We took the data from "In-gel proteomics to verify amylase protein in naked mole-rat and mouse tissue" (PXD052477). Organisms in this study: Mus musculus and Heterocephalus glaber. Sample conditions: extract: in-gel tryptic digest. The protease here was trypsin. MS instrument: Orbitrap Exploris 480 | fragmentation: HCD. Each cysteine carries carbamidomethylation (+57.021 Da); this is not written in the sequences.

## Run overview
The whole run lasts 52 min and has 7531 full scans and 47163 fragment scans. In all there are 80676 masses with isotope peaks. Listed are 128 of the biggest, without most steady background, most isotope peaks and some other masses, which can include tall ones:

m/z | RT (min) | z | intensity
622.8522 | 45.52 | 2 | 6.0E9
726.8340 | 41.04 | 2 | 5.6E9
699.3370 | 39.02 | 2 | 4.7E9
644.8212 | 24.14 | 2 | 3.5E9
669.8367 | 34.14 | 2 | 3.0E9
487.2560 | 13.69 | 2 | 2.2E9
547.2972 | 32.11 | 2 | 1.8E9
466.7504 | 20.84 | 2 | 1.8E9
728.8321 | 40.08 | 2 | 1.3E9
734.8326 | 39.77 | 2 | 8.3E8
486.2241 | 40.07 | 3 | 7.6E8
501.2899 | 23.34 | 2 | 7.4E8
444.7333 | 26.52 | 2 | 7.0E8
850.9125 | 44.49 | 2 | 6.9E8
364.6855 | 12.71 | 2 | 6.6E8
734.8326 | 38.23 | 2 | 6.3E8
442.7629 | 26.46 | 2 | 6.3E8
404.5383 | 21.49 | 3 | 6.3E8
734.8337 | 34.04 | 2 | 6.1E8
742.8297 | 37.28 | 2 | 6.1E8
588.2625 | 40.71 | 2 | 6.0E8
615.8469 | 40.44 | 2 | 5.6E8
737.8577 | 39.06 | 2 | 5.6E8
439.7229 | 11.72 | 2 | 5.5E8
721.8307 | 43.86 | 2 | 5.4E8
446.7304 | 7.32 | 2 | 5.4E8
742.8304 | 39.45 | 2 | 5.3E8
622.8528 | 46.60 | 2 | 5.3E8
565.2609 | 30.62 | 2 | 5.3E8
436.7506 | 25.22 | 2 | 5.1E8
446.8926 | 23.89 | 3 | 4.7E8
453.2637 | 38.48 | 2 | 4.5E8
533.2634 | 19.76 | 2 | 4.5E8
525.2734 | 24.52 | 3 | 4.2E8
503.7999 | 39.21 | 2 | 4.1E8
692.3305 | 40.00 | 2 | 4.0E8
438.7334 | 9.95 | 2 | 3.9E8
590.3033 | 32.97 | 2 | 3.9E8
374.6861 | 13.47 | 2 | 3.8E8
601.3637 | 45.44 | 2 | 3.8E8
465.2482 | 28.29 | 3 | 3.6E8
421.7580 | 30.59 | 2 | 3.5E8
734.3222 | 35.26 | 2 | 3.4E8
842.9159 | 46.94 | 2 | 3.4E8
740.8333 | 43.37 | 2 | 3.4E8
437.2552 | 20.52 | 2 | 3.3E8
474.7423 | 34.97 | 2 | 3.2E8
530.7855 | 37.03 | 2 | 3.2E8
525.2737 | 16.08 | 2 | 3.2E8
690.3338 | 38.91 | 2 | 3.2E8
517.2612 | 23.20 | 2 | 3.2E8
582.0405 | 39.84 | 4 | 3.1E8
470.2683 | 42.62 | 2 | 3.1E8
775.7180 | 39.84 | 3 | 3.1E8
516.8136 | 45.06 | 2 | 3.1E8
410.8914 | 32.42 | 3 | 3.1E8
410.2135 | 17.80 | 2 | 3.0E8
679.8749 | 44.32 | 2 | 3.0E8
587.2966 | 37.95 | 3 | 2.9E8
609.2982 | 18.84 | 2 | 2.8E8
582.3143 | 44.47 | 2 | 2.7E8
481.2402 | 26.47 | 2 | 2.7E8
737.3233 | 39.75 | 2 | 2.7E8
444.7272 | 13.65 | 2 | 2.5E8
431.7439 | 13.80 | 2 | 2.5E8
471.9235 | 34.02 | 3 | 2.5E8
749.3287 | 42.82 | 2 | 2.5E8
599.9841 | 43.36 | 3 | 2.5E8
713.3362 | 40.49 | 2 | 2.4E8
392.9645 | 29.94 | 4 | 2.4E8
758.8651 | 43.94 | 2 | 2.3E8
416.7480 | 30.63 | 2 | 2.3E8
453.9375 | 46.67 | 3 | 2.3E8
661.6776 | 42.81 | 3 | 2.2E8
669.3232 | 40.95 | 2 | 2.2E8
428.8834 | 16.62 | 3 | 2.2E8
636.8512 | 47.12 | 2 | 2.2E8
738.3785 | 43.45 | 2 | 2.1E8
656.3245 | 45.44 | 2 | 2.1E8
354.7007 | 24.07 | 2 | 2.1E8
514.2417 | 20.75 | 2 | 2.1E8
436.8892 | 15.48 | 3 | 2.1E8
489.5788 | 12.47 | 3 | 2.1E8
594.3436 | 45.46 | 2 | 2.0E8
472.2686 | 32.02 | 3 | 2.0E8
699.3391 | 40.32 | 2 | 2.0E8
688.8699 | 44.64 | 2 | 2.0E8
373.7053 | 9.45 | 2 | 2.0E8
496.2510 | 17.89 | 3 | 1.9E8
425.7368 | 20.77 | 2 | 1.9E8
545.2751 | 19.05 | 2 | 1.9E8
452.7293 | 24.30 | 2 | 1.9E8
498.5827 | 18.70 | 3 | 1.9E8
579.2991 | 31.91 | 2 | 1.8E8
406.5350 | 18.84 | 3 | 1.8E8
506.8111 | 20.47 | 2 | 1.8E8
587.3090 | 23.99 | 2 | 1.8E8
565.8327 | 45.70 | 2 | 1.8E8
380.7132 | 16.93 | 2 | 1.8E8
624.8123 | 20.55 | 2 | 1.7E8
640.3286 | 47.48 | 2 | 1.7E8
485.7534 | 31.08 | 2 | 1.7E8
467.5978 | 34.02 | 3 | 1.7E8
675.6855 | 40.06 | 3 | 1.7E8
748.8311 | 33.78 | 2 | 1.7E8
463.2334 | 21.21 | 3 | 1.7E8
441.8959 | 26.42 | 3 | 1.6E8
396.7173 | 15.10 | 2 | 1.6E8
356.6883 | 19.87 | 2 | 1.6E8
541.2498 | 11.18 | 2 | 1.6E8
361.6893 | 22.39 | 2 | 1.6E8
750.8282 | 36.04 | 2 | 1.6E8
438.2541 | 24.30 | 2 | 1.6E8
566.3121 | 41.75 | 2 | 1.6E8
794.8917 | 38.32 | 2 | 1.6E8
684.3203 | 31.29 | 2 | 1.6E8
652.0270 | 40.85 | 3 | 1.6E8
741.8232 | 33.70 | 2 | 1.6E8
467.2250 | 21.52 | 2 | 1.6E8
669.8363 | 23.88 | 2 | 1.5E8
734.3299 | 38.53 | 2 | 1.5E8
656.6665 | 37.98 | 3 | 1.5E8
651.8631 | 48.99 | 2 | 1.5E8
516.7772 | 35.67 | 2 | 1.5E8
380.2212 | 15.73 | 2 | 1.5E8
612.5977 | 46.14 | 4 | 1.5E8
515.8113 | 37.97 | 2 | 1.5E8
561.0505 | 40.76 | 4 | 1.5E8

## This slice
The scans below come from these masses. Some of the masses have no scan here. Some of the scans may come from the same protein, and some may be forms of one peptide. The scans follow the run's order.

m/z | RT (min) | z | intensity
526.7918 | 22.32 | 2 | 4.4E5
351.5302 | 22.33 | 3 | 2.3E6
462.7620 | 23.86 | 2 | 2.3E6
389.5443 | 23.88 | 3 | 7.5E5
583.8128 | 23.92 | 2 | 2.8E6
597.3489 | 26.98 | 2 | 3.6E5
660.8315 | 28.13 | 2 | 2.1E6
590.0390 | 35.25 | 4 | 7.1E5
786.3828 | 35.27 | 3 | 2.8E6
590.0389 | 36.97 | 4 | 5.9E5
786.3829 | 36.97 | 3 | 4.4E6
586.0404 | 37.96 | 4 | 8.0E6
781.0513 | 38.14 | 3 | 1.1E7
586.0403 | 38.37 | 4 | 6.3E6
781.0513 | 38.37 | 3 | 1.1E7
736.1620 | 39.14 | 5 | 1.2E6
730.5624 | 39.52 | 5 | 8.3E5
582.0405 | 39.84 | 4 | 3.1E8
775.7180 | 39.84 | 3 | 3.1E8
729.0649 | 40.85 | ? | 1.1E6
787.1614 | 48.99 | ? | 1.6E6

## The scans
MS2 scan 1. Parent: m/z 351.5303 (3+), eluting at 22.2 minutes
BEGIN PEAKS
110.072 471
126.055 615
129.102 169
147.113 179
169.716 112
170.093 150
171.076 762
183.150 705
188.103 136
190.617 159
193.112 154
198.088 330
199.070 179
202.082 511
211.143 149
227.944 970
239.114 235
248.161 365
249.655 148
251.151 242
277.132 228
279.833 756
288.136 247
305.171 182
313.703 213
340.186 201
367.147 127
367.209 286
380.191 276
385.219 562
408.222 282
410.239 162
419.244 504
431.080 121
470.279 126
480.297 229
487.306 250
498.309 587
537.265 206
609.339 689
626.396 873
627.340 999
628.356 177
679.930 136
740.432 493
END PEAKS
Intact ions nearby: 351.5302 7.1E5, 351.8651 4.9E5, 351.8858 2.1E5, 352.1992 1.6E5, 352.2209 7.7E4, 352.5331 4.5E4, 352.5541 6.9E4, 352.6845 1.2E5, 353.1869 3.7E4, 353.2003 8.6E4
Peptide: QSPIELHTK, very strong
Source protein: Carbonic anhydrase (CA3, A0A0P6IYI5, Heterocephalus glaber)
Annotated peaks: 110.072 is immonium H; 129.102 is y1-18; 147.113 is y1; 183.150 is internal PI-28; 188.103 is a2; 193.112 is y3(2+); 198.088 is b2-18; 199.070 is b2-17; 211.143 is internal PI; 239.114 is internal HT; 248.161 is y2; 249.655 is y4(2+); 251.151 is internal LH; 279.833 is y7(3+); 305.171 is y5-18(2+); 340.186 is internal PIE; 367.209 is y3-18; 380.191 is internal ELH; 385.219 is y3; 408.222 is b4-18; 410.239 is y7-18(2+); 419.244 is y7(2+); 480.297 is y4-18; 498.309 is y4; 537.265 is b5-18; 609.339 is y5-18; 627.340 is y5; 740.432 is y6

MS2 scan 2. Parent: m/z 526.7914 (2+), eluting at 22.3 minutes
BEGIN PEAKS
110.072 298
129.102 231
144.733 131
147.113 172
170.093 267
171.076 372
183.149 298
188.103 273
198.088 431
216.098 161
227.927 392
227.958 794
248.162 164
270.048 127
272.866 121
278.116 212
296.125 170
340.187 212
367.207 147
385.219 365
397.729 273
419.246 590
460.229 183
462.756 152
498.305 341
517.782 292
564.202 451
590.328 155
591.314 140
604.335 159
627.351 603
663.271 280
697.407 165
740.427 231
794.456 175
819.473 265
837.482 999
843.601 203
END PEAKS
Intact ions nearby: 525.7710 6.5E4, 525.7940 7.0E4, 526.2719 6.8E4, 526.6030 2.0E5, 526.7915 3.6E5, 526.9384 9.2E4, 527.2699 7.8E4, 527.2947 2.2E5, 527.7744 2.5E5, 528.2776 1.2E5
Same neutral mass as scan 1, in a different charge state and at about the same time. Shared peaks include scan 1's y1, y2, y3, y4, y5, y6 and y7(2+).
Peptide: QSPIELHTK, very strong
Source protein: Carbonic anhydrase (CA3, A0A0P6IYI5, Heterocephalus glaber)
Annotated peaks: 110.072 is immonium H; 129.102 is y1-18; 147.113 is y1; 188.103 is a2; 198.088 is b2-18; 216.098 is b2; 248.162 is y2; 296.125 is b3-17; 340.187 is internal PIE; 367.207 is y3-18; 385.219 is y3; 419.246 is y7(2+); 462.756 is y8(2+); 498.305 is y4; 517.782 is parent-18(2+); 590.328 is internal PIELH; 627.351 is y5; 740.427 is y6; 819.473 is y7-18; 837.482 is y7

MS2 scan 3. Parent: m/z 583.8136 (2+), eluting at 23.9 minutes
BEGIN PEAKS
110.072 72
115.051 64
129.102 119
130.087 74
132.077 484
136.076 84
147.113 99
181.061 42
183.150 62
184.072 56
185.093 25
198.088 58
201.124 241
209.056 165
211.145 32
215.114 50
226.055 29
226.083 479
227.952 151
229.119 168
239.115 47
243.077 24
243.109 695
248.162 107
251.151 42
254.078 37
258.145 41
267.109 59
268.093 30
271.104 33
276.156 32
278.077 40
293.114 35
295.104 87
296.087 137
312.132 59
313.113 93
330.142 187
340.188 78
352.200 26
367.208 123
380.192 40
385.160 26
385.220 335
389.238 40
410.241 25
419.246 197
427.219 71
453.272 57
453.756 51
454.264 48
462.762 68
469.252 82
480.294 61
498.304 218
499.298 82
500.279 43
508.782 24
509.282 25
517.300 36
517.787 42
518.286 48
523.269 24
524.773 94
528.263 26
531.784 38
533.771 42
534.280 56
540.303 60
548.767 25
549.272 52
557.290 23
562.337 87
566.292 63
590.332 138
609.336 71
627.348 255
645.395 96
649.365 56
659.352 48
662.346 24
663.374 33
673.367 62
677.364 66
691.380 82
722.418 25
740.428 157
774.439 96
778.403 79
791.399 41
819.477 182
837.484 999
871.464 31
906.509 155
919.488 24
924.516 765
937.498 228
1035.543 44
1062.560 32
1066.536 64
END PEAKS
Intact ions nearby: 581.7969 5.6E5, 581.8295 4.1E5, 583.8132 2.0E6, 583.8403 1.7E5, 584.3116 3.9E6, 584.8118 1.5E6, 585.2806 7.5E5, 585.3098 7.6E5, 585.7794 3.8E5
Relative to scan 1, this peptide measures about 114.04 Da heavier. Shared peaks include that scan's y1, y2, y3, y4, y5, y6 and y7(2+).
Peptide: NQSPIELHTK, very strong
Source protein: Carbonic anhydrase (CA3, A0A0P6IYI5, Heterocephalus glaber)
Annotated peaks: 110.072 is immonium H; 129.102 is y1-18; 130.087 is y1-17; 147.113 is y1; 183.150 is internal PI-28; 185.093 is internal SP; 211.145 is internal PI; 215.114 is a2; 226.083 is b2-17; 239.115 is internal HT; 243.109 is b2; 248.162 is y2; 251.151 is internal LH; 312.132 is b3-18; 313.113 is b3-17; 330.142 is b3; 340.188 is internal PIE; 352.200 is internal LHT; 367.208 is y3-18; 380.192 is internal ELH; 385.220 is y3; 410.241 is y7-18(2+); 419.246 is y7(2+); 427.219 is internal SPIE; 453.272 is internal PIEL; 453.756 is y8-18(2+); 462.762 is y8(2+); 480.294 is y4-18; 498.304 is y4; 517.787 is y9-18(2+); 518.286 is y9-18(2+) isotope; 590.332 is internal PIELH; 609.336 is y5-18; 627.348 is y5; 691.380 is internal PIELHT; 722.418 is y6-18; 740.428 is y6; 819.477 is y7-18; 837.484 is y7; 906.509 is y8-18; 924.516 is y8; 1035.543 is y9-17

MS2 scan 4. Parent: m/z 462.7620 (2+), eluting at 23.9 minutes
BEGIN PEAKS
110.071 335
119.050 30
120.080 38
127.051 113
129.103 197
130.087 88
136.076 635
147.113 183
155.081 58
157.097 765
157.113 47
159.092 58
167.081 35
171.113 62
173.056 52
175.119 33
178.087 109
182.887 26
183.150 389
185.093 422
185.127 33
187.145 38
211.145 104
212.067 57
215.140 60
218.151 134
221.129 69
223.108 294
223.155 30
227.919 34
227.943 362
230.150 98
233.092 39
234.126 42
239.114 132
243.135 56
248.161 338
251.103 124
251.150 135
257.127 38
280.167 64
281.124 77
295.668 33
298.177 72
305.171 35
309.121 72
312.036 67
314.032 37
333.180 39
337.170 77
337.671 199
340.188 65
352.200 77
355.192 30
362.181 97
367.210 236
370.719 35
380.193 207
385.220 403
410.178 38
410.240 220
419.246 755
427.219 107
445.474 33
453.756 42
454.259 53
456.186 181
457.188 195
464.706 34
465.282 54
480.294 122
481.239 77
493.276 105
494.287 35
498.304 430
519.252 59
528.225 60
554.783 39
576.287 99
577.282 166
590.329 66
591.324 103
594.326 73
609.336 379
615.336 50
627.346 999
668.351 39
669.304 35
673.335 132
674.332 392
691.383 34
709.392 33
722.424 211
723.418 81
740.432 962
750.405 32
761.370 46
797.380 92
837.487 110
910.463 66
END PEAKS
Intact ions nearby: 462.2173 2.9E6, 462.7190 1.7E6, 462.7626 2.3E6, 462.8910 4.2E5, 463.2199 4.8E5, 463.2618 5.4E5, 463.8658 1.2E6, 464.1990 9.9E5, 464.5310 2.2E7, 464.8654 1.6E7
Compared with scan 2, the neutral mass is about 128.06 Da lighter. Shared peaks include scan 2's y1, y2, y3, y4, y5, y6, y7 and y7(2+).
Peptide: SPIELHTK, very strong
Source protein: Carbonic anhydrase (CA3, A0A0P6IYI5, Heterocephalus glaber)
Annotated peaks: 110.071 is immonium H; 129.103 is y1-18; 130.087 is y1-17; 147.113 is y1; 157.097 is a2; 167.081 is b2-18; 183.150 is internal PI-28; 185.093 is b2; 211.145 is internal PI; 215.140 is internal IE-28; 223.155 is internal LH-28; 230.150 is y2-18; 239.114 is internal HT; 243.135 is internal IE; 248.161 is y2; 251.150 is internal LH; 280.167 is b3-18; 298.177 is b3; 305.171 is y5-18(2+); 340.188 is internal PIE; 352.200 is internal LHT; 362.181 is internal ELH-18; 367.210 is y3-18; 370.719 is y6(2+); 380.193 is internal ELH; 385.220 is y3; 410.240 is y7-18(2+); 419.246 is y7(2+); 427.219 is b4; 453.756 is parent-18(2+); 480.294 is y4-18; 481.239 is internal ELHT; 493.276 is internal IELH; 498.304 is y4; 590.329 is internal PIELH; 609.336 is y5-18; 627.346 is y5; 691.383 is internal PIELHT; 722.424 is y6-18; 740.432 is y6; 837.487 is y7

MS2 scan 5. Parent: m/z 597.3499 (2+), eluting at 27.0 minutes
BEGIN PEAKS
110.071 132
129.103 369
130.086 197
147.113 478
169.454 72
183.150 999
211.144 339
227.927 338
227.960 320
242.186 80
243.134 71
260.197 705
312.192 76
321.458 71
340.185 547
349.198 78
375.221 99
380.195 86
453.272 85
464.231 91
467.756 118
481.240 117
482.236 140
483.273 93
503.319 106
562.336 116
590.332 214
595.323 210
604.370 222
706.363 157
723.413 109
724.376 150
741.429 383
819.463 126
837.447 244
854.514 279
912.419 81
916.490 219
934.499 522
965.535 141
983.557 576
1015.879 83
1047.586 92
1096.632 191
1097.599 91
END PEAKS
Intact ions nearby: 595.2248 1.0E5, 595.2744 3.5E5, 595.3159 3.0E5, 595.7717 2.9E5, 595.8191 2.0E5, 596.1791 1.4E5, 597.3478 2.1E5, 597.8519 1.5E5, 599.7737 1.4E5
Peptide: PIELHTKDIK, very strong
Source protein: Carbonic anhydrase (CA3, A0A0P6IYI5, Heterocephalus glaber)
Annotated peaks: 110.071 is immonium H; 129.103 is y1-18; 130.086 is y1-17; 147.113 is y1; 183.150 is a2; 211.144 is b2; 242.186 is y2-18; 243.134 is internal IE; 260.197 is y2; 312.192 is a3; 340.185 is b3; 375.221 is y3; 380.195 is internal ELH; 453.272 is b4; 467.756 is b8(2+); 481.240 is internal ELHT; 482.236 is internal HTKD; 483.273 is y8-18(2+); 503.319 is y4; 562.336 is a5; 590.332 is b5; 604.370 is y5; 723.413 is y6-18; 741.429 is y6; 819.463 is b7; 854.514 is y7; 916.490 is b8-18; 934.499 is b8; 965.535 is y8-18; 983.557 is y8; 1047.586 is b9; 1096.632 is y9

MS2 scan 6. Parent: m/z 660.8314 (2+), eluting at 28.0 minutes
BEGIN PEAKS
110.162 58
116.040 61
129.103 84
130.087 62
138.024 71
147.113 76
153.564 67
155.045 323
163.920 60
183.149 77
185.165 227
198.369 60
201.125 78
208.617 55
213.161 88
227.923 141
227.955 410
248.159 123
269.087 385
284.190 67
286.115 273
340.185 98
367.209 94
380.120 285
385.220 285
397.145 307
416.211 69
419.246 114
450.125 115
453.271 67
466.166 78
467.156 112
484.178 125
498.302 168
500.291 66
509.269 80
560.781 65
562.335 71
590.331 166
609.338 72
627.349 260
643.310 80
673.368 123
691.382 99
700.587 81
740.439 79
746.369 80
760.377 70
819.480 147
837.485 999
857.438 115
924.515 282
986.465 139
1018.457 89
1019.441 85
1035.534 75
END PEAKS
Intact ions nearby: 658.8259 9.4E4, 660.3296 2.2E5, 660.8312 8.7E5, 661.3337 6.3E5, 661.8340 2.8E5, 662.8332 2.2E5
Compared with scan 3, the neutral mass is about 154.04 Da heavier. The peaks in common include that scan's y2, y3, y4, y5, y6, y7, y7(2+) and y8. Moved by the same mass: that scan's b2 to 397.145 (b4 here), b3 to 484.178 (b5 here).
Peptide: GD[-18.0106]NQSPIELHTK, strong
Source protein: Carbonic anhydrase (CA3, A0A0P6IYI5, Heterocephalus glaber)
Annotated peaks: 129.103 is y1-18; 130.087 is y1-17; 147.113 is y1; 155.045 is b2; 248.159 is y2; 269.087 is b3; 340.185 is internal PIE; 367.209 is y3-18; 380.120 is b4-17; 385.220 is y3; 397.145 is b4; 419.246 is y7(2+); 453.271 is internal PIEL; 466.166 is b5-18; 467.156 is b5-17; 484.178 is b5; 498.302 is y4; 590.331 is internal PIELH; 609.338 is y5-18; 627.349 is y5; 691.382 is internal PIELHT; 740.439 is y6; 819.480 is y7-18; 837.485 is y7; 924.515 is y8; 1035.534 is y9-17

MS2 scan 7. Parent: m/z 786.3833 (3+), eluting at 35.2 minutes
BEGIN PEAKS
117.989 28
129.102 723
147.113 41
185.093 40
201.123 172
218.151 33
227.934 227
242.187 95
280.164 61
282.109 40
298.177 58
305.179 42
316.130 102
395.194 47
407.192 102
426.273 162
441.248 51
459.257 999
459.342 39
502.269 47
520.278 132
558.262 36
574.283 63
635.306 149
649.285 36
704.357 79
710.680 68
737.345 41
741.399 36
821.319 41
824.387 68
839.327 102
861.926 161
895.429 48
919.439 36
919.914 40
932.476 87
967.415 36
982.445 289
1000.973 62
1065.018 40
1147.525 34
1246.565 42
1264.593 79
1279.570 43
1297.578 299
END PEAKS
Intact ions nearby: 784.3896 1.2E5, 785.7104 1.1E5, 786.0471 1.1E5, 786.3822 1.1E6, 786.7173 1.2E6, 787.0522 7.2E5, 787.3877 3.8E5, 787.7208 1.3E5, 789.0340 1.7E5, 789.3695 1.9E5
Peptide: DIKYDPSLKPW[+31.9898]SASYDPGSAK, strong
Source protein: Carbonic anhydrase (CA3, A0A0P6IYI5, Heterocephalus glaber)
Annotated peaks: 129.102 is y1-18; 147.113 is y1; 185.093 is internal PS; 201.123 is a2; 218.151 is y2; 242.187 is internal IK; 280.164 is internal PSL-18; 298.177 is internal PSL; 305.179 is y3; 316.130 is internal PW[+31.9898]; 407.192 is internal KYD; 426.273 is internal PSLK; 441.248 is y5-18; 459.257 is y5; 502.269 is b4-18; 520.278 is b4; 574.283 is y6; 635.306 is b5; 649.285 is y12(2+); 737.345 is y7; 741.399 is internal PSLKPW[+31.9898]; 824.387 is y8; 861.926 is y16(2+); 895.429 is y9; 919.439 is y17(2+); 932.476 is b8; 982.445 is y10; 1000.973 is y18(2+); 1065.018 is y19(2+); 1279.570 is y12-18; 1297.578 is y12

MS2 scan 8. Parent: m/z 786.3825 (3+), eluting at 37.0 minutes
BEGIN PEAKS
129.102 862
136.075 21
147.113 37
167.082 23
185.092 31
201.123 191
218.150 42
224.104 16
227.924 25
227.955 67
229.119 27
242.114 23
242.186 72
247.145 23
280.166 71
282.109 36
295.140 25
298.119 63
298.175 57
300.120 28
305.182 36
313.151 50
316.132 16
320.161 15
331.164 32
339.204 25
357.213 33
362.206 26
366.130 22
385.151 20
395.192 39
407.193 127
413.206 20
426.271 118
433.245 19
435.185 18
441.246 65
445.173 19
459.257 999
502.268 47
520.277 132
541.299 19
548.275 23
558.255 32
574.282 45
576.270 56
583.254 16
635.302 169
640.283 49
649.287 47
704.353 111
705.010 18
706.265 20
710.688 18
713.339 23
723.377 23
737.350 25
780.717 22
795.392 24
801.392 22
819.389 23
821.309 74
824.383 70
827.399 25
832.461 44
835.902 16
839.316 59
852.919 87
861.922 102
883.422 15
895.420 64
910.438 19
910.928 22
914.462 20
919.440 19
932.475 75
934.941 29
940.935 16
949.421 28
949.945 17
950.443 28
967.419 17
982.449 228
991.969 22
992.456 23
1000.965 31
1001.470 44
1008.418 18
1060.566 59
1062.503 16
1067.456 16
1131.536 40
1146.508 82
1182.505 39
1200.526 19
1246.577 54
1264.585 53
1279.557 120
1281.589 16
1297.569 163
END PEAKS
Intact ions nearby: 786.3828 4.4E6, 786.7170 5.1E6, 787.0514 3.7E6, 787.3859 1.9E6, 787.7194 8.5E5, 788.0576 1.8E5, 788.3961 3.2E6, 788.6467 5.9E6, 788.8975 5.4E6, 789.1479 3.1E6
The same precursor as scan 7, but 2 min later. The peaks in common include scan 7's y8, y9, y10, y12, y12(2+), y16(2+), y17(2+) and y18(2+).
Peptide: DIKYDPSLKPW[+31.9898]SASYDPGSAK, strong
Source protein: Carbonic anhydrase (CA3, A0A0P6IYI5, Heterocephalus glaber)
Annotated peaks: 129.102 is y1-18; 136.075 is immonium Y; 147.113 is y1; 167.082 is internal PS-18; 185.092 is internal PS; 201.123 is a2; 218.150 is y2; 224.104 is internal PGS-18; 229.119 is b2; 242.114 is internal PGS; 242.186 is internal IK; 280.166 is internal PSL-18; 282.109 is internal DPS-18; 298.175 is internal PSL; 300.120 is internal DPS; 305.182 is y3; 313.151 is internal PGSA; 316.132 is internal PW[+31.9898]; 339.204 is b3-18; 357.213 is b3; 362.206 is y4; 366.130 is internal SYD; 407.193 is internal KYD; 413.206 is internal DPSL; 426.271 is internal PSLK; 441.246 is y5-18; 459.257 is y5; 502.268 is b4-18; 520.277 is b4; 574.282 is y6; 635.302 is b5; 640.283 is y12-18(2+); 649.287 is y12(2+); 713.339 is y13(2+); 737.350 is y7; 780.717 is parent-17(3+); 819.389 is b7; 824.383 is y8; 852.919 is y16-18(2+); 861.922 is y16(2+); 883.422 is b15-18(2+); 895.420 is y9; 910.438 is y17-18(2+); 910.928 is y17-17(2+); 914.462 is b8-18; 919.440 is y17(2+); 932.475 is b8; 940.935 is b16-18(2+); 949.945 is b16(2+); 950.443 is b16(2+) isotope; 982.449 is y10; 991.969 is y18-18(2+); 992.456 is y18-17(2+); 1000.965 is y18(2+); 1001.470 is y18(2+) isotope; 1060.566 is b9; 1182.505 is y11-18; 1200.526 is y11; 1279.557 is y12-18; 1297.569 is y12

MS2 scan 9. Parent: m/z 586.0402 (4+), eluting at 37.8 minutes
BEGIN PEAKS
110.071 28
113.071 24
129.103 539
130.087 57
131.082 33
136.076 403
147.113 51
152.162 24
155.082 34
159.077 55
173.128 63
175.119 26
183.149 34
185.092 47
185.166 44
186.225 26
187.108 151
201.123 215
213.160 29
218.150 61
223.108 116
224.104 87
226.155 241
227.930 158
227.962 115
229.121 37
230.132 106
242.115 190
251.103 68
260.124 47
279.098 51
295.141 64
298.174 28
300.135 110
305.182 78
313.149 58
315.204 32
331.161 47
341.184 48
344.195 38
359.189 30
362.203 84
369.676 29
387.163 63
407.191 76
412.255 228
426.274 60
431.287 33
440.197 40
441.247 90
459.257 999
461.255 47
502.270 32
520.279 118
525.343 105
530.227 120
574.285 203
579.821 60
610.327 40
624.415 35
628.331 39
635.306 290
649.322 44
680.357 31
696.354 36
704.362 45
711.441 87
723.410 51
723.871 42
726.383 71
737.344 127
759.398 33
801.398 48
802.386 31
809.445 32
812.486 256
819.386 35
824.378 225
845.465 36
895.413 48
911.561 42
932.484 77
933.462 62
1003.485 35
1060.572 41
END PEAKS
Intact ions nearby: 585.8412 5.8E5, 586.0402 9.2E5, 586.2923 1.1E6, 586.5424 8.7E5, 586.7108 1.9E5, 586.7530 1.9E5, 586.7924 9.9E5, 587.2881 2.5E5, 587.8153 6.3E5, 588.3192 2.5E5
Against scan 8, this peptide measures about 15.99 Da lighter. The peaks in common include scan 8's y2, y3, y4, y5, y6, y7, y8 and y9.
Peptide: DIKYDPSLKPW[+15.9949]SASYDPGSAK, moderate
Source protein: Carbonic anhydrase (CA3, A0A0P6IYI5, Heterocephalus glaber), if the peptide is right
Annotated peaks: 129.103 is y1-18; 130.087 is y1-17; 131.082 is internal SA-28; 136.076 is immonium Y; 147.113 is y1; 155.082 is internal PG; 159.077 is internal SA; 185.092 is internal PS; 201.123 is a2; 218.150 is y2; 223.108 is internal SY-28; 224.104 is internal PGS-18; 226.155 is internal KP; 229.121 is b2; 230.132 is y5(2+); 242.115 is internal PGS; 251.103 is internal SY; 279.098 is internal YD; 298.174 is internal PSL; 300.135 is internal PW[+15.9949]; 305.182 is y3; 313.149 is internal PGSA; 344.195 is y4-18; 362.203 is y4; 407.191 is internal KYD; 426.274 is internal PSLK; 441.247 is y5-18; 459.257 is y5; 502.270 is b4-18; 520.279 is b4; 574.285 is y6; 635.306 is b5; 680.357 is b11(2+); 723.871 is b12(2+); 737.344 is y7; 759.398 is b13(2+); 819.386 is b7; 824.378 is y8; 895.413 is y9; 932.484 is b8; 1060.572 is b9

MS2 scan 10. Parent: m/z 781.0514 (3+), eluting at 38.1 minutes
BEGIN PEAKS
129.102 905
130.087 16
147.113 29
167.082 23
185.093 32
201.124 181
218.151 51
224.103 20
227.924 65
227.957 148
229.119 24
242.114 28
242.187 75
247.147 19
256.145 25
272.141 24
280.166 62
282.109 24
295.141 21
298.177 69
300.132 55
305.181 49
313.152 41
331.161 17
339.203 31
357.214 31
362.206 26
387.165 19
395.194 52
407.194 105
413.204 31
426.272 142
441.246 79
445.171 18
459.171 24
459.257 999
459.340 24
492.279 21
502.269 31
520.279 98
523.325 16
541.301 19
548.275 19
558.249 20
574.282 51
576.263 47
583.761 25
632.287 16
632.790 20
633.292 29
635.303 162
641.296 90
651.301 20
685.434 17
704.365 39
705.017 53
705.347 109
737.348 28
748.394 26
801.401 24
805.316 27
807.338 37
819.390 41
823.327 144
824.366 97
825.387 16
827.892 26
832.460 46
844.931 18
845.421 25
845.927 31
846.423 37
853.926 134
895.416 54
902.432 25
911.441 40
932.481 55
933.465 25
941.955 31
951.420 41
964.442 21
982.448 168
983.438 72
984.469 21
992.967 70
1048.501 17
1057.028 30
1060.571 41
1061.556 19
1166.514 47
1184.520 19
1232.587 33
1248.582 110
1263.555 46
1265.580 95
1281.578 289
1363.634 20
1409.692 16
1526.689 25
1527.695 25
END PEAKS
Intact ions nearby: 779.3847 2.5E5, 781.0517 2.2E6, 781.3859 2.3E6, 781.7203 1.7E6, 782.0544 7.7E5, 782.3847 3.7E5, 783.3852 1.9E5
Compared with scan 8, the neutral mass is about 15.99 Da lighter. Shared peaks include that scan's y2, y3, y4, y5, y6, y7, y9 and y10. Moved by the same mass, divided by the ion's charge: scan 8's b16(2+) to 941.955, y11 to 1184.520, y12 to 1281.578, y12(2+) to 641.296, y13(2+) to 705.347.
Peptide: DIKYDPSLKPW[+15.9949]SASYDPGSAK, strong
Source protein: Carbonic anhydrase (CA3, A0A0P6IYI5, Heterocephalus glaber)
Annotated peaks: 129.102 is y1-18; 130.087 is y1-17; 147.113 is y1; 167.082 is internal PS-18; 185.093 is internal PS; 201.124 is a2; 218.151 is y2; 224.103 is internal PGS-18; 229.119 is b2; 242.114 is internal PGS; 242.187 is internal IK; 280.166 is internal PSL-18; 298.177 is internal PSL; 305.181 is y3; 313.152 is internal PGSA; 339.203 is b3-18; 357.214 is b3; 362.206 is y4; 387.165 is internal PW[+15.9949]S; 407.194 is internal KYD; 413.204 is internal DPSL; 426.272 is internal PSLK; 441.246 is y5-18; 459.257 is y5; 492.279 is a4; 502.269 is b4-18; 520.279 is b4; 523.325 is internal PSLKP; 574.282 is y6; 583.761 is y11-18(2+); 632.287 is y12-18(2+); 632.790 is y12-17(2+); 633.292 is y12-17(2+) isotope; 635.303 is b5; 641.296 is y12(2+); 705.017 is y19(3+); 705.347 is y13(2+); 737.348 is y7; 819.390 is b7; 844.931 is y16-18(2+); 845.421 is y16-17(2+); 845.927 is y16-17(2+) isotope; 846.423 is y16-17(2+) 2nd isotope; 853.926 is y16(2+); 895.416 is y9; 902.432 is y17-18(2+); 911.441 is y17(2+); 932.481 is b8; 941.955 is b16(2+); 964.442 is y10-18; 982.448 is y10; 984.469 is y18-17(2+); 992.967 is y18(2+); 1048.501 is y19-17(2+); 1057.028 is y19(2+); 1060.571 is b9; 1166.514 is y11-18; 1184.520 is y11; 1263.555 is y12-18; 1281.578 is y12; 1409.692 is y13

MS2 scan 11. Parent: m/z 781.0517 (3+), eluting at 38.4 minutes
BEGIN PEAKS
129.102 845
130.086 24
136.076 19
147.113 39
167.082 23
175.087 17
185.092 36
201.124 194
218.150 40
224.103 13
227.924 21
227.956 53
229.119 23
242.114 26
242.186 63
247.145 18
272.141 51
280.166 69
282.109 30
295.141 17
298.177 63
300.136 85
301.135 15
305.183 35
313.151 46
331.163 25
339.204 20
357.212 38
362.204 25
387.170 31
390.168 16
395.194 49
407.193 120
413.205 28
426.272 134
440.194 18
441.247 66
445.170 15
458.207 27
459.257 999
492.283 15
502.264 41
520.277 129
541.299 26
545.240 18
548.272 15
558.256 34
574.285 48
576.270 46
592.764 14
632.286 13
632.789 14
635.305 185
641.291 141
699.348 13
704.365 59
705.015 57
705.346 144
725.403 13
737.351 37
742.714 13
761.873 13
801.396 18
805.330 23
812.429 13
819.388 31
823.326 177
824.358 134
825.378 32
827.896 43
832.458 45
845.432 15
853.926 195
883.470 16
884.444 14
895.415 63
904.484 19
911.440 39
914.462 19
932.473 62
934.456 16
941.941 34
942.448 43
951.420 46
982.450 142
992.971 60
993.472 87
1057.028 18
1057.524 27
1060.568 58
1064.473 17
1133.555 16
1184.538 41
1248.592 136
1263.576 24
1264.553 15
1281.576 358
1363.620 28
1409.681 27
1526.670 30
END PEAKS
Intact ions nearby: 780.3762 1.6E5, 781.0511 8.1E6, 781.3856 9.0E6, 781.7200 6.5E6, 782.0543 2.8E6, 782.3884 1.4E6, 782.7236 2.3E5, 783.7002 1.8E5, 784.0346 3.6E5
The same precursor as scan 10 and at about the same time. The peaks in common include that scan's y12(2+), y13, y13(2+), y16(2+), y17(2+), y18(2+), y19(2+) and y19(3+).
Peptide: DIKYDPSLKPW[+15.9949]SASYDPGSAK, strong
Source protein: Carbonic anhydrase (CA3, A0A0P6IYI5, Heterocephalus glaber)
Annotated peaks: 129.102 is y1-18; 130.086 is y1-17; 136.076 is immonium Y; 147.113 is y1; 167.082 is internal PS-18; 185.092 is internal PS; 201.124 is a2; 218.150 is y2; 224.103 is internal PGS-18; 229.119 is b2; 242.114 is internal PGS; 242.186 is internal IK; 272.141 is internal PW[+15.9949]-28; 280.166 is internal PSL-18; 298.177 is internal PSL; 300.136 is internal PW[+15.9949]; 305.183 is y3; 313.151 is internal PGSA; 339.204 is b3-18; 357.212 is b3; 362.204 is y4; 387.170 is internal PW[+15.9949]S; 407.193 is internal KYD; 413.205 is internal DPSL; 426.272 is internal PSLK; 441.247 is y5-18; 458.207 is internal PW[+15.9949]SA; 459.257 is y5; 492.283 is a4; 502.264 is b4-18; 520.277 is b4; 545.240 is internal PW[+15.9949]SAS; 574.285 is y6; 592.764 is y11(2+); 632.286 is y12-18(2+); 632.789 is y12-18(2+) isotope; 635.305 is b5; 641.291 is y12(2+); 705.015 is y19(3+); 705.346 is y13(2+); 725.403 is internal PSLKPW[+15.9949]; 737.351 is y7; 761.873 is y14(2+); 819.388 is b7; 853.926 is y16(2+); 884.444 is b15(2+); 895.415 is y9; 904.484 is a8; 911.440 is y17(2+); 914.462 is b8-18; 932.473 is b8; 941.941 is b16(2+); 942.448 is b16(2+) isotope; 982.450 is y10; 992.971 is y18(2+); 993.472 is y18(2+) isotope; 1057.028 is y19(2+); 1057.524 is y19(2+) isotope; 1060.568 is b9; 1184.538 is y11; 1263.576 is y12-18; 1264.553 is y12-17; 1281.576 is y12; 1409.681 is y13

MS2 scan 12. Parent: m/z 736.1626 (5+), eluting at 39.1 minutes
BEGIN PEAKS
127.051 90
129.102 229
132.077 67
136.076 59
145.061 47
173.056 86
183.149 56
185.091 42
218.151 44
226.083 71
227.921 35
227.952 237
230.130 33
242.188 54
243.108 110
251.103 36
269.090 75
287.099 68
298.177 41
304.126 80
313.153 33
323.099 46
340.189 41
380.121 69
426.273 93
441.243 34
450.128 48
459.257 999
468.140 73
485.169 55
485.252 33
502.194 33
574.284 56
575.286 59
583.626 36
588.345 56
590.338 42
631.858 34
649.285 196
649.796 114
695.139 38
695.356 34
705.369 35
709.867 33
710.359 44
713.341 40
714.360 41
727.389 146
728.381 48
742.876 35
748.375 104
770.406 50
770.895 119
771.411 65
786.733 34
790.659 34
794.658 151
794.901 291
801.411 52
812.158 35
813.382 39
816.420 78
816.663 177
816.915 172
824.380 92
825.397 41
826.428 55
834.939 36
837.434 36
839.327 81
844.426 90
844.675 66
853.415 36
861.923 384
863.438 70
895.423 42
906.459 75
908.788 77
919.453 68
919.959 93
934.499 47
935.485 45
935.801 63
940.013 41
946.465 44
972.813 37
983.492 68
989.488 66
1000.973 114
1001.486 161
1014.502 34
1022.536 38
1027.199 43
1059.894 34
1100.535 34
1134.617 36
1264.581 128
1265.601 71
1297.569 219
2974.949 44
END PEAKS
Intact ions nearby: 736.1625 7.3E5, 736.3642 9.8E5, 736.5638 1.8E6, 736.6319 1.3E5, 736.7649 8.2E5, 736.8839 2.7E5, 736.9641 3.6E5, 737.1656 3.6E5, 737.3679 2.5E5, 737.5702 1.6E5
Peptide: GDNQSPIELHTKDIKYDPSLKPW[+31.9898]SASYDPGSAK, weak
Source protein: Carbonic anhydrase (CA3, A0A0P6IYI5, Heterocephalus glaber), if the peptide is right
Annotated peaks: 129.102 is y1-18; 136.076 is immonium Y; 145.061 is a2; 173.056 is b2; 218.151 is y2; 230.130 is y5(2+); 269.090 is b3-18; 287.099 is b3; 298.177 is internal SPI; 313.153 is internal QSP; 340.189 is internal PIE; 426.273 is internal PSLK; 441.243 is y5-18; 459.257 is y5; 485.169 is b5-17; 502.194 is b5; 574.284 is y6; 649.285 is y12(2+); 710.359 is y19(3+); 713.341 is y13(2+); 813.382 is y15(2+); 824.380 is y8; 826.428 is b22(3+); 853.415 is y16-17(2+); 861.923 is y16(2+); 895.423 is y9; 1000.973 is y18(2+); 1297.569 is y12

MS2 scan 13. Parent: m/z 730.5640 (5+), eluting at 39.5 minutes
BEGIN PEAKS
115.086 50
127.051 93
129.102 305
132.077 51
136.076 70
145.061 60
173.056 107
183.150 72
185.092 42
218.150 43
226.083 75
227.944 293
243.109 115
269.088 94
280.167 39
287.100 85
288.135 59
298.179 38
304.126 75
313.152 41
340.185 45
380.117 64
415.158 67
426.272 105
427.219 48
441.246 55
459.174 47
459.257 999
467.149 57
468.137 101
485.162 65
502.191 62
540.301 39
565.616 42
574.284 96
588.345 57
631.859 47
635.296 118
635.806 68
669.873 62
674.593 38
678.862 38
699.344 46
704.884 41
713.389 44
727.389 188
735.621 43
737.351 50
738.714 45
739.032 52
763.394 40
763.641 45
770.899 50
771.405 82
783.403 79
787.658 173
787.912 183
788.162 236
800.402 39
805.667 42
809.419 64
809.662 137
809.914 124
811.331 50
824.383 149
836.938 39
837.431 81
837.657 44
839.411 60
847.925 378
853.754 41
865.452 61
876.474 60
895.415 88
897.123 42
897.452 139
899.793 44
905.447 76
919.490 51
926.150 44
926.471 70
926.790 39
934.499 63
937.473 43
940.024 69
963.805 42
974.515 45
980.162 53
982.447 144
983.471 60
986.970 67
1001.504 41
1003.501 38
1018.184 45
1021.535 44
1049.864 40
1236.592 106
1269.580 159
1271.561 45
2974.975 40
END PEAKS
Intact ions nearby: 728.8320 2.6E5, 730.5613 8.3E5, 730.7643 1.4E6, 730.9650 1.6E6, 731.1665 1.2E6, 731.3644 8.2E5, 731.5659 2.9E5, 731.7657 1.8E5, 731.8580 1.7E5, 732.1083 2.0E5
Compared with scan 7, the neutral mass is about 1291.66 Da heavier. Recurring here: scan 7's y2, y5, y6, y7, y8, y9 and y10.
Peptide: GDNQSPIELHTKDIKYDPSLKPW[+3.9949]SASYDPGSAK, strong
Source protein: Carbonic anhydrase (CA3, A0A0P6IYI5, Heterocephalus glaber)
Annotated peaks: 129.102 is y1-18; 136.076 is immonium Y; 145.061 is a2; 173.056 is b2; 218.150 is y2; 269.088 is b3-18; 280.167 is internal SPI-18; 287.100 is b3; 298.179 is internal SPI; 313.152 is internal QSP; 340.185 is internal PIE; 415.158 is b4; 426.272 is internal PSLK; 427.219 is internal SPIE; 441.246 is y5-18; 459.257 is y5; 485.162 is b5-17; 502.191 is b5; 565.616 is y16(3+); 574.284 is y6; 635.296 is y12(2+); 699.344 is y13(2+); 737.351 is y7; 738.714 is y20(3+); 824.383 is y8; 839.411 is y16-17(2+); 847.925 is y16(2+); 895.415 is y9; 905.447 is y17(2+); 982.447 is y10; 986.970 is y18(2+); 1049.864 is y28(3+); 1269.580 is y12

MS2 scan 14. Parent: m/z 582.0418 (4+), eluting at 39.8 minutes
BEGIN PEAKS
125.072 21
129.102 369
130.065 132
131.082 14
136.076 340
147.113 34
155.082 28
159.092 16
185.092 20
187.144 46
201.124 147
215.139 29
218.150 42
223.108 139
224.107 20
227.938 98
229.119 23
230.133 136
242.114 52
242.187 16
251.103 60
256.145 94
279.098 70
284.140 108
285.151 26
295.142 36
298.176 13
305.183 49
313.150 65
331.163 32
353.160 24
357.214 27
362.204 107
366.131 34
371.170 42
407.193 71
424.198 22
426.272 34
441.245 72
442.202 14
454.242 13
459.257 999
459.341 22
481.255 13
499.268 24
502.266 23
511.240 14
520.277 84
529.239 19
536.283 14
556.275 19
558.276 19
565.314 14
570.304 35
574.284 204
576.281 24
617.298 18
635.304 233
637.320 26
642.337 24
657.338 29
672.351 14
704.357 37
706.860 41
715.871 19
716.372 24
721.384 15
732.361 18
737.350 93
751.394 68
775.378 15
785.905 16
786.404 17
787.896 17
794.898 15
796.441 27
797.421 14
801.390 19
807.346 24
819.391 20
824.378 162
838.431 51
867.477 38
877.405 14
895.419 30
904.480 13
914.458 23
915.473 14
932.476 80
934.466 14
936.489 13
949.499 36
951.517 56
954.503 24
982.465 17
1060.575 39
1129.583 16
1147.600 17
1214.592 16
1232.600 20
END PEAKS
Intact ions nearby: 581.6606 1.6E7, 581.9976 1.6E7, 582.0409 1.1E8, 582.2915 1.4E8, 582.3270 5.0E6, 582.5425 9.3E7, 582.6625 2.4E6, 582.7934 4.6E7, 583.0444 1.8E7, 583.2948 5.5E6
Compared with scan 10, this peptide measures about 15.99 Da lighter. The peaks in common include scan 10's y2, y3, y4, y5, y6, y7, y9 and y10.
Peptide: DIKYDPSLKPWSASYDPGSAK, very strong
Source protein: Carbonic anhydrase (CA3, A0A0P6IYI5, Heterocephalus glaber)
Annotated peaks: 129.102 is y1-18; 136.076 is immonium Y; 147.113 is y1; 155.082 is internal PG; 159.092 is immonium W; 185.092 is internal PS; 201.124 is a2; 218.150 is y2; 223.108 is internal SY-28; 229.119 is b2; 230.133 is y5(2+); 242.114 is internal PGS; 242.187 is internal IK; 251.103 is internal SY; 256.145 is internal PW-28; 279.098 is internal YD; 284.140 is internal PW; 298.176 is internal PSL; 305.183 is y3; 313.150 is internal PGSA; 353.160 is internal PWS-18; 357.214 is b3; 362.204 is y4; 366.131 is internal SYD; 371.170 is internal PWS; 407.193 is internal KYD; 426.272 is internal PSLK; 441.245 is y5-18; 459.257 is y5; 499.268 is internal KPWS; 502.266 is b4-18; 520.277 is b4; 529.239 is internal PWSAS; 556.275 is y6-18; 570.304 is b10-18(2+); 574.284 is y6; 617.298 is b5-18; 635.304 is b5; 672.351 is b11(2+); 706.860 is b12-18(2+); 715.871 is b12(2+); 716.372 is b12(2+) isotope; 732.361 is b6; 737.350 is y7; 751.394 is b13(2+); 785.905 is b14-18(2+); 786.404 is b14-17(2+); 794.898 is b14(2+); 801.390 is b7-18; 807.346 is y8-17; 819.391 is b7; 824.378 is y8; 877.405 is y9-18; 895.419 is y9; 904.480 is a8; 914.458 is b8-18; 932.476 is b8; 982.465 is y10; 1060.575 is b9

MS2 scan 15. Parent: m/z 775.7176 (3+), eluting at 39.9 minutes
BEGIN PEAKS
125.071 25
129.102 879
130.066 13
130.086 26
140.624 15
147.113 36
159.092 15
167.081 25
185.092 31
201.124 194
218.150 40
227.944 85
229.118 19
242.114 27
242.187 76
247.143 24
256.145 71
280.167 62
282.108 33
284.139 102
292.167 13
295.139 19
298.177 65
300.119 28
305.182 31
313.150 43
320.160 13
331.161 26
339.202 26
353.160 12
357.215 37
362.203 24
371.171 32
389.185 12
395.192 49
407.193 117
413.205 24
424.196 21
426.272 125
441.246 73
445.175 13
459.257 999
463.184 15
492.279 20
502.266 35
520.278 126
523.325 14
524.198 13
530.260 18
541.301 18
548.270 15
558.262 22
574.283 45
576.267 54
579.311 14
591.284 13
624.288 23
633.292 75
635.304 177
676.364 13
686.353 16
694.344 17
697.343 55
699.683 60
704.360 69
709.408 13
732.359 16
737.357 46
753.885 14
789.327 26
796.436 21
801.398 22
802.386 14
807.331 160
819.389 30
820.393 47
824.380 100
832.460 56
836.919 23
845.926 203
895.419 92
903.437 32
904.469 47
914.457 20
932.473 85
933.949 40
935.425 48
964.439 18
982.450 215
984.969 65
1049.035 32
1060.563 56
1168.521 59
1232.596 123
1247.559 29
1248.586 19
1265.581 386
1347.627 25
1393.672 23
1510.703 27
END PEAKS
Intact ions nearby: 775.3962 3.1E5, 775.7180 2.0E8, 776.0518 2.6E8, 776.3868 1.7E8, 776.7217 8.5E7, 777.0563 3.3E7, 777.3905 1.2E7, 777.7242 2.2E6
The same neutral mass as scan 14, at another charge and at about the same time. The peaks in common include scan 14's y3, y4, y5, y6, y7, y8, y9 and y10.
Peptide: DIKYDPSLKPWSASYDPGSAK, very strong
Source protein: Carbonic anhydrase (CA3, A0A0P6IYI5, Heterocephalus glaber)
Annotated peaks: 129.102 is y1-18; 130.086 is y1-17; 147.113 is y1; 159.092 is immonium W; 167.081 is internal PS-18; 185.092 is internal PS; 201.124 is a2; 218.150 is y2; 229.118 is b2; 242.114 is internal PGS; 242.187 is internal IK; 256.145 is internal PW-28; 280.167 is internal PSL-18; 282.108 is internal DPS-18; 284.139 is internal PW; 292.167 is internal KY; 298.177 is internal PSL; 300.119 is internal DPS; 305.182 is y3; 313.150 is internal PGSA; 339.202 is b3-18; 353.160 is internal PWS-18; 357.215 is b3; 362.203 is y4; 371.171 is internal PWS; 407.193 is internal KYD; 413.205 is internal DPSL; 426.272 is internal PSLK; 441.246 is y5-18; 459.257 is y5; 463.184 is internal YDPS; 492.279 is a4; 502.266 is b4-18; 520.278 is b4; 523.325 is internal PSLKP; 574.283 is y6; 579.311 is b10(2+); 624.288 is y12-18(2+); 633.292 is y12(2+); 635.304 is b5; 697.343 is y13(2+); 699.683 is y19(3+); 704.360 is a6; 709.408 is internal PSLKPW; 732.359 is b6; 737.357 is y7; 753.885 is y14(2+); 819.389 is b7; 824.380 is y8; 836.919 is y16-18(2+); 845.926 is y16(2+); 895.419 is y9; 903.437 is y17(2+); 914.457 is b8-18; 932.473 is b8; 933.949 is b16(2+); 964.439 is y10-18; 982.450 is y10; 984.969 is y18(2+); 1060.563 is b9; 1168.521 is y11; 1247.559 is y12-18; 1265.581 is y12; 1393.672 is y13

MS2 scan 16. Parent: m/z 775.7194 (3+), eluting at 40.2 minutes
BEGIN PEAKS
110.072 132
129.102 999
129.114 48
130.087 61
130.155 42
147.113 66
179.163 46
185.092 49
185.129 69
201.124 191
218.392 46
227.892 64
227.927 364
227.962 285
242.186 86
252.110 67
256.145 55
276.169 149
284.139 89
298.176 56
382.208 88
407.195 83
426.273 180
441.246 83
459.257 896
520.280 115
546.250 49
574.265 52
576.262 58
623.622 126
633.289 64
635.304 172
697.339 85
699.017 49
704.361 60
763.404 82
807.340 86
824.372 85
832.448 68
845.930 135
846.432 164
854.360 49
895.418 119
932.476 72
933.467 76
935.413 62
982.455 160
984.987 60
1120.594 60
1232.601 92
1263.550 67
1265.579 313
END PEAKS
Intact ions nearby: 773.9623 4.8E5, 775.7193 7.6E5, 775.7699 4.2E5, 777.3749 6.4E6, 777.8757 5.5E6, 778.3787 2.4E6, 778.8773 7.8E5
Same neutral mass as scan 14, in a different charge state and at about the same time. Recurring here: scan 14's b4, b5, b8, y1, y5, y8, y9 and y10.
Peptide: DIKYDPSLKPWSASYDPGSAK, very strong
Source protein: Carbonic anhydrase (CA3, A0A0P6IYI5, Heterocephalus glaber)
Annotated peaks: 129.102 is y1-18; 130.087 is y1-17; 147.113 is y1; 185.092 is internal PS; 201.124 is a2; 242.186 is internal IK; 256.145 is internal PW-28; 284.139 is internal PW; 298.176 is internal PSL; 407.195 is internal KYD; 426.273 is internal PSLK; 441.246 is y5-18; 459.257 is y5; 520.280 is b4; 576.262 is y11-17(2+); 633.289 is y12(2+); 635.304 is b5; 697.339 is y13(2+); 807.340 is y8-17; 824.372 is y8; 845.930 is y16(2+); 846.432 is y16(2+) isotope; 895.418 is y9; 932.476 is b8; 982.455 is y10; 984.987 is y18(2+); 1265.579 is y12

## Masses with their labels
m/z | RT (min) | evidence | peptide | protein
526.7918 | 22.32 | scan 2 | QSPIELHTK | CA3
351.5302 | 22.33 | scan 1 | QSPIELHTK | CA3
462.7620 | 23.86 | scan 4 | SPIELHTK | CA3
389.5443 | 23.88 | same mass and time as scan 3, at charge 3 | NQSPIELHTK | CA3
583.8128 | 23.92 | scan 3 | NQSPIELHTK | CA3
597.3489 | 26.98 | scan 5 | PIELHTKDIK | CA3
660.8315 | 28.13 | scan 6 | GD[-18.0106]NQSPIELHTK | CA3
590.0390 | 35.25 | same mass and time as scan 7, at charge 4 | DIKYDPSLKPW[+31.9898]SASYDPGSAK | CA3
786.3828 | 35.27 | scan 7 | DIKYDPSLKPW[+31.9898]SASYDPGSAK | CA3
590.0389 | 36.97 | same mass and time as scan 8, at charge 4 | DIKYDPSLKPW[+31.9898]SASYDPGSAK | CA3
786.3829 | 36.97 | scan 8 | DIKYDPSLKPW[+31.9898]SASYDPGSAK | CA3
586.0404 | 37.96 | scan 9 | DIKYDPSLKPW[+15.9949]SASYDPGSAK (uncertain) | CA3, if the peptide is right
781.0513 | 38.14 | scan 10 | DIKYDPSLKPW[+15.9949]SASYDPGSAK | CA3
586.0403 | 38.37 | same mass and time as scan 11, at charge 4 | DIKYDPSLKPW[+15.9949]SASYDPGSAK | CA3
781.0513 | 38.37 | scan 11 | DIKYDPSLKPW[+15.9949]SASYDPGSAK | CA3
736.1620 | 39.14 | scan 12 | GDNQSPIELHTKDIKYDPSLKPW[+31.9898]SASYDPGSAK (only a guess) | CA3, if the peptide is right
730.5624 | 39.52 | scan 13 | GDNQSPIELHTKDIKYDPSLKPW[+3.9949]SASYDPGSAK | CA3
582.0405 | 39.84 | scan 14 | DIKYDPSLKPWSASYDPGSAK | CA3
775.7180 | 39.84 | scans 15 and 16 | DIKYDPSLKPWSASYDPGSAK | CA3
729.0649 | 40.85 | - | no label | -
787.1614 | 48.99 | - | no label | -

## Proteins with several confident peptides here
- Scans 1, 2, 3, 4, 5, 6, 7, 8, 10, 11, 13, 14, 15 and 16: 7 peptides of Carbonic anhydrase (CA3, A0A0P6IYI5, Heterocephalus glaber). These scans cover residues 60-92 of its 295 residues. Scans 9 and 12 may belong here too.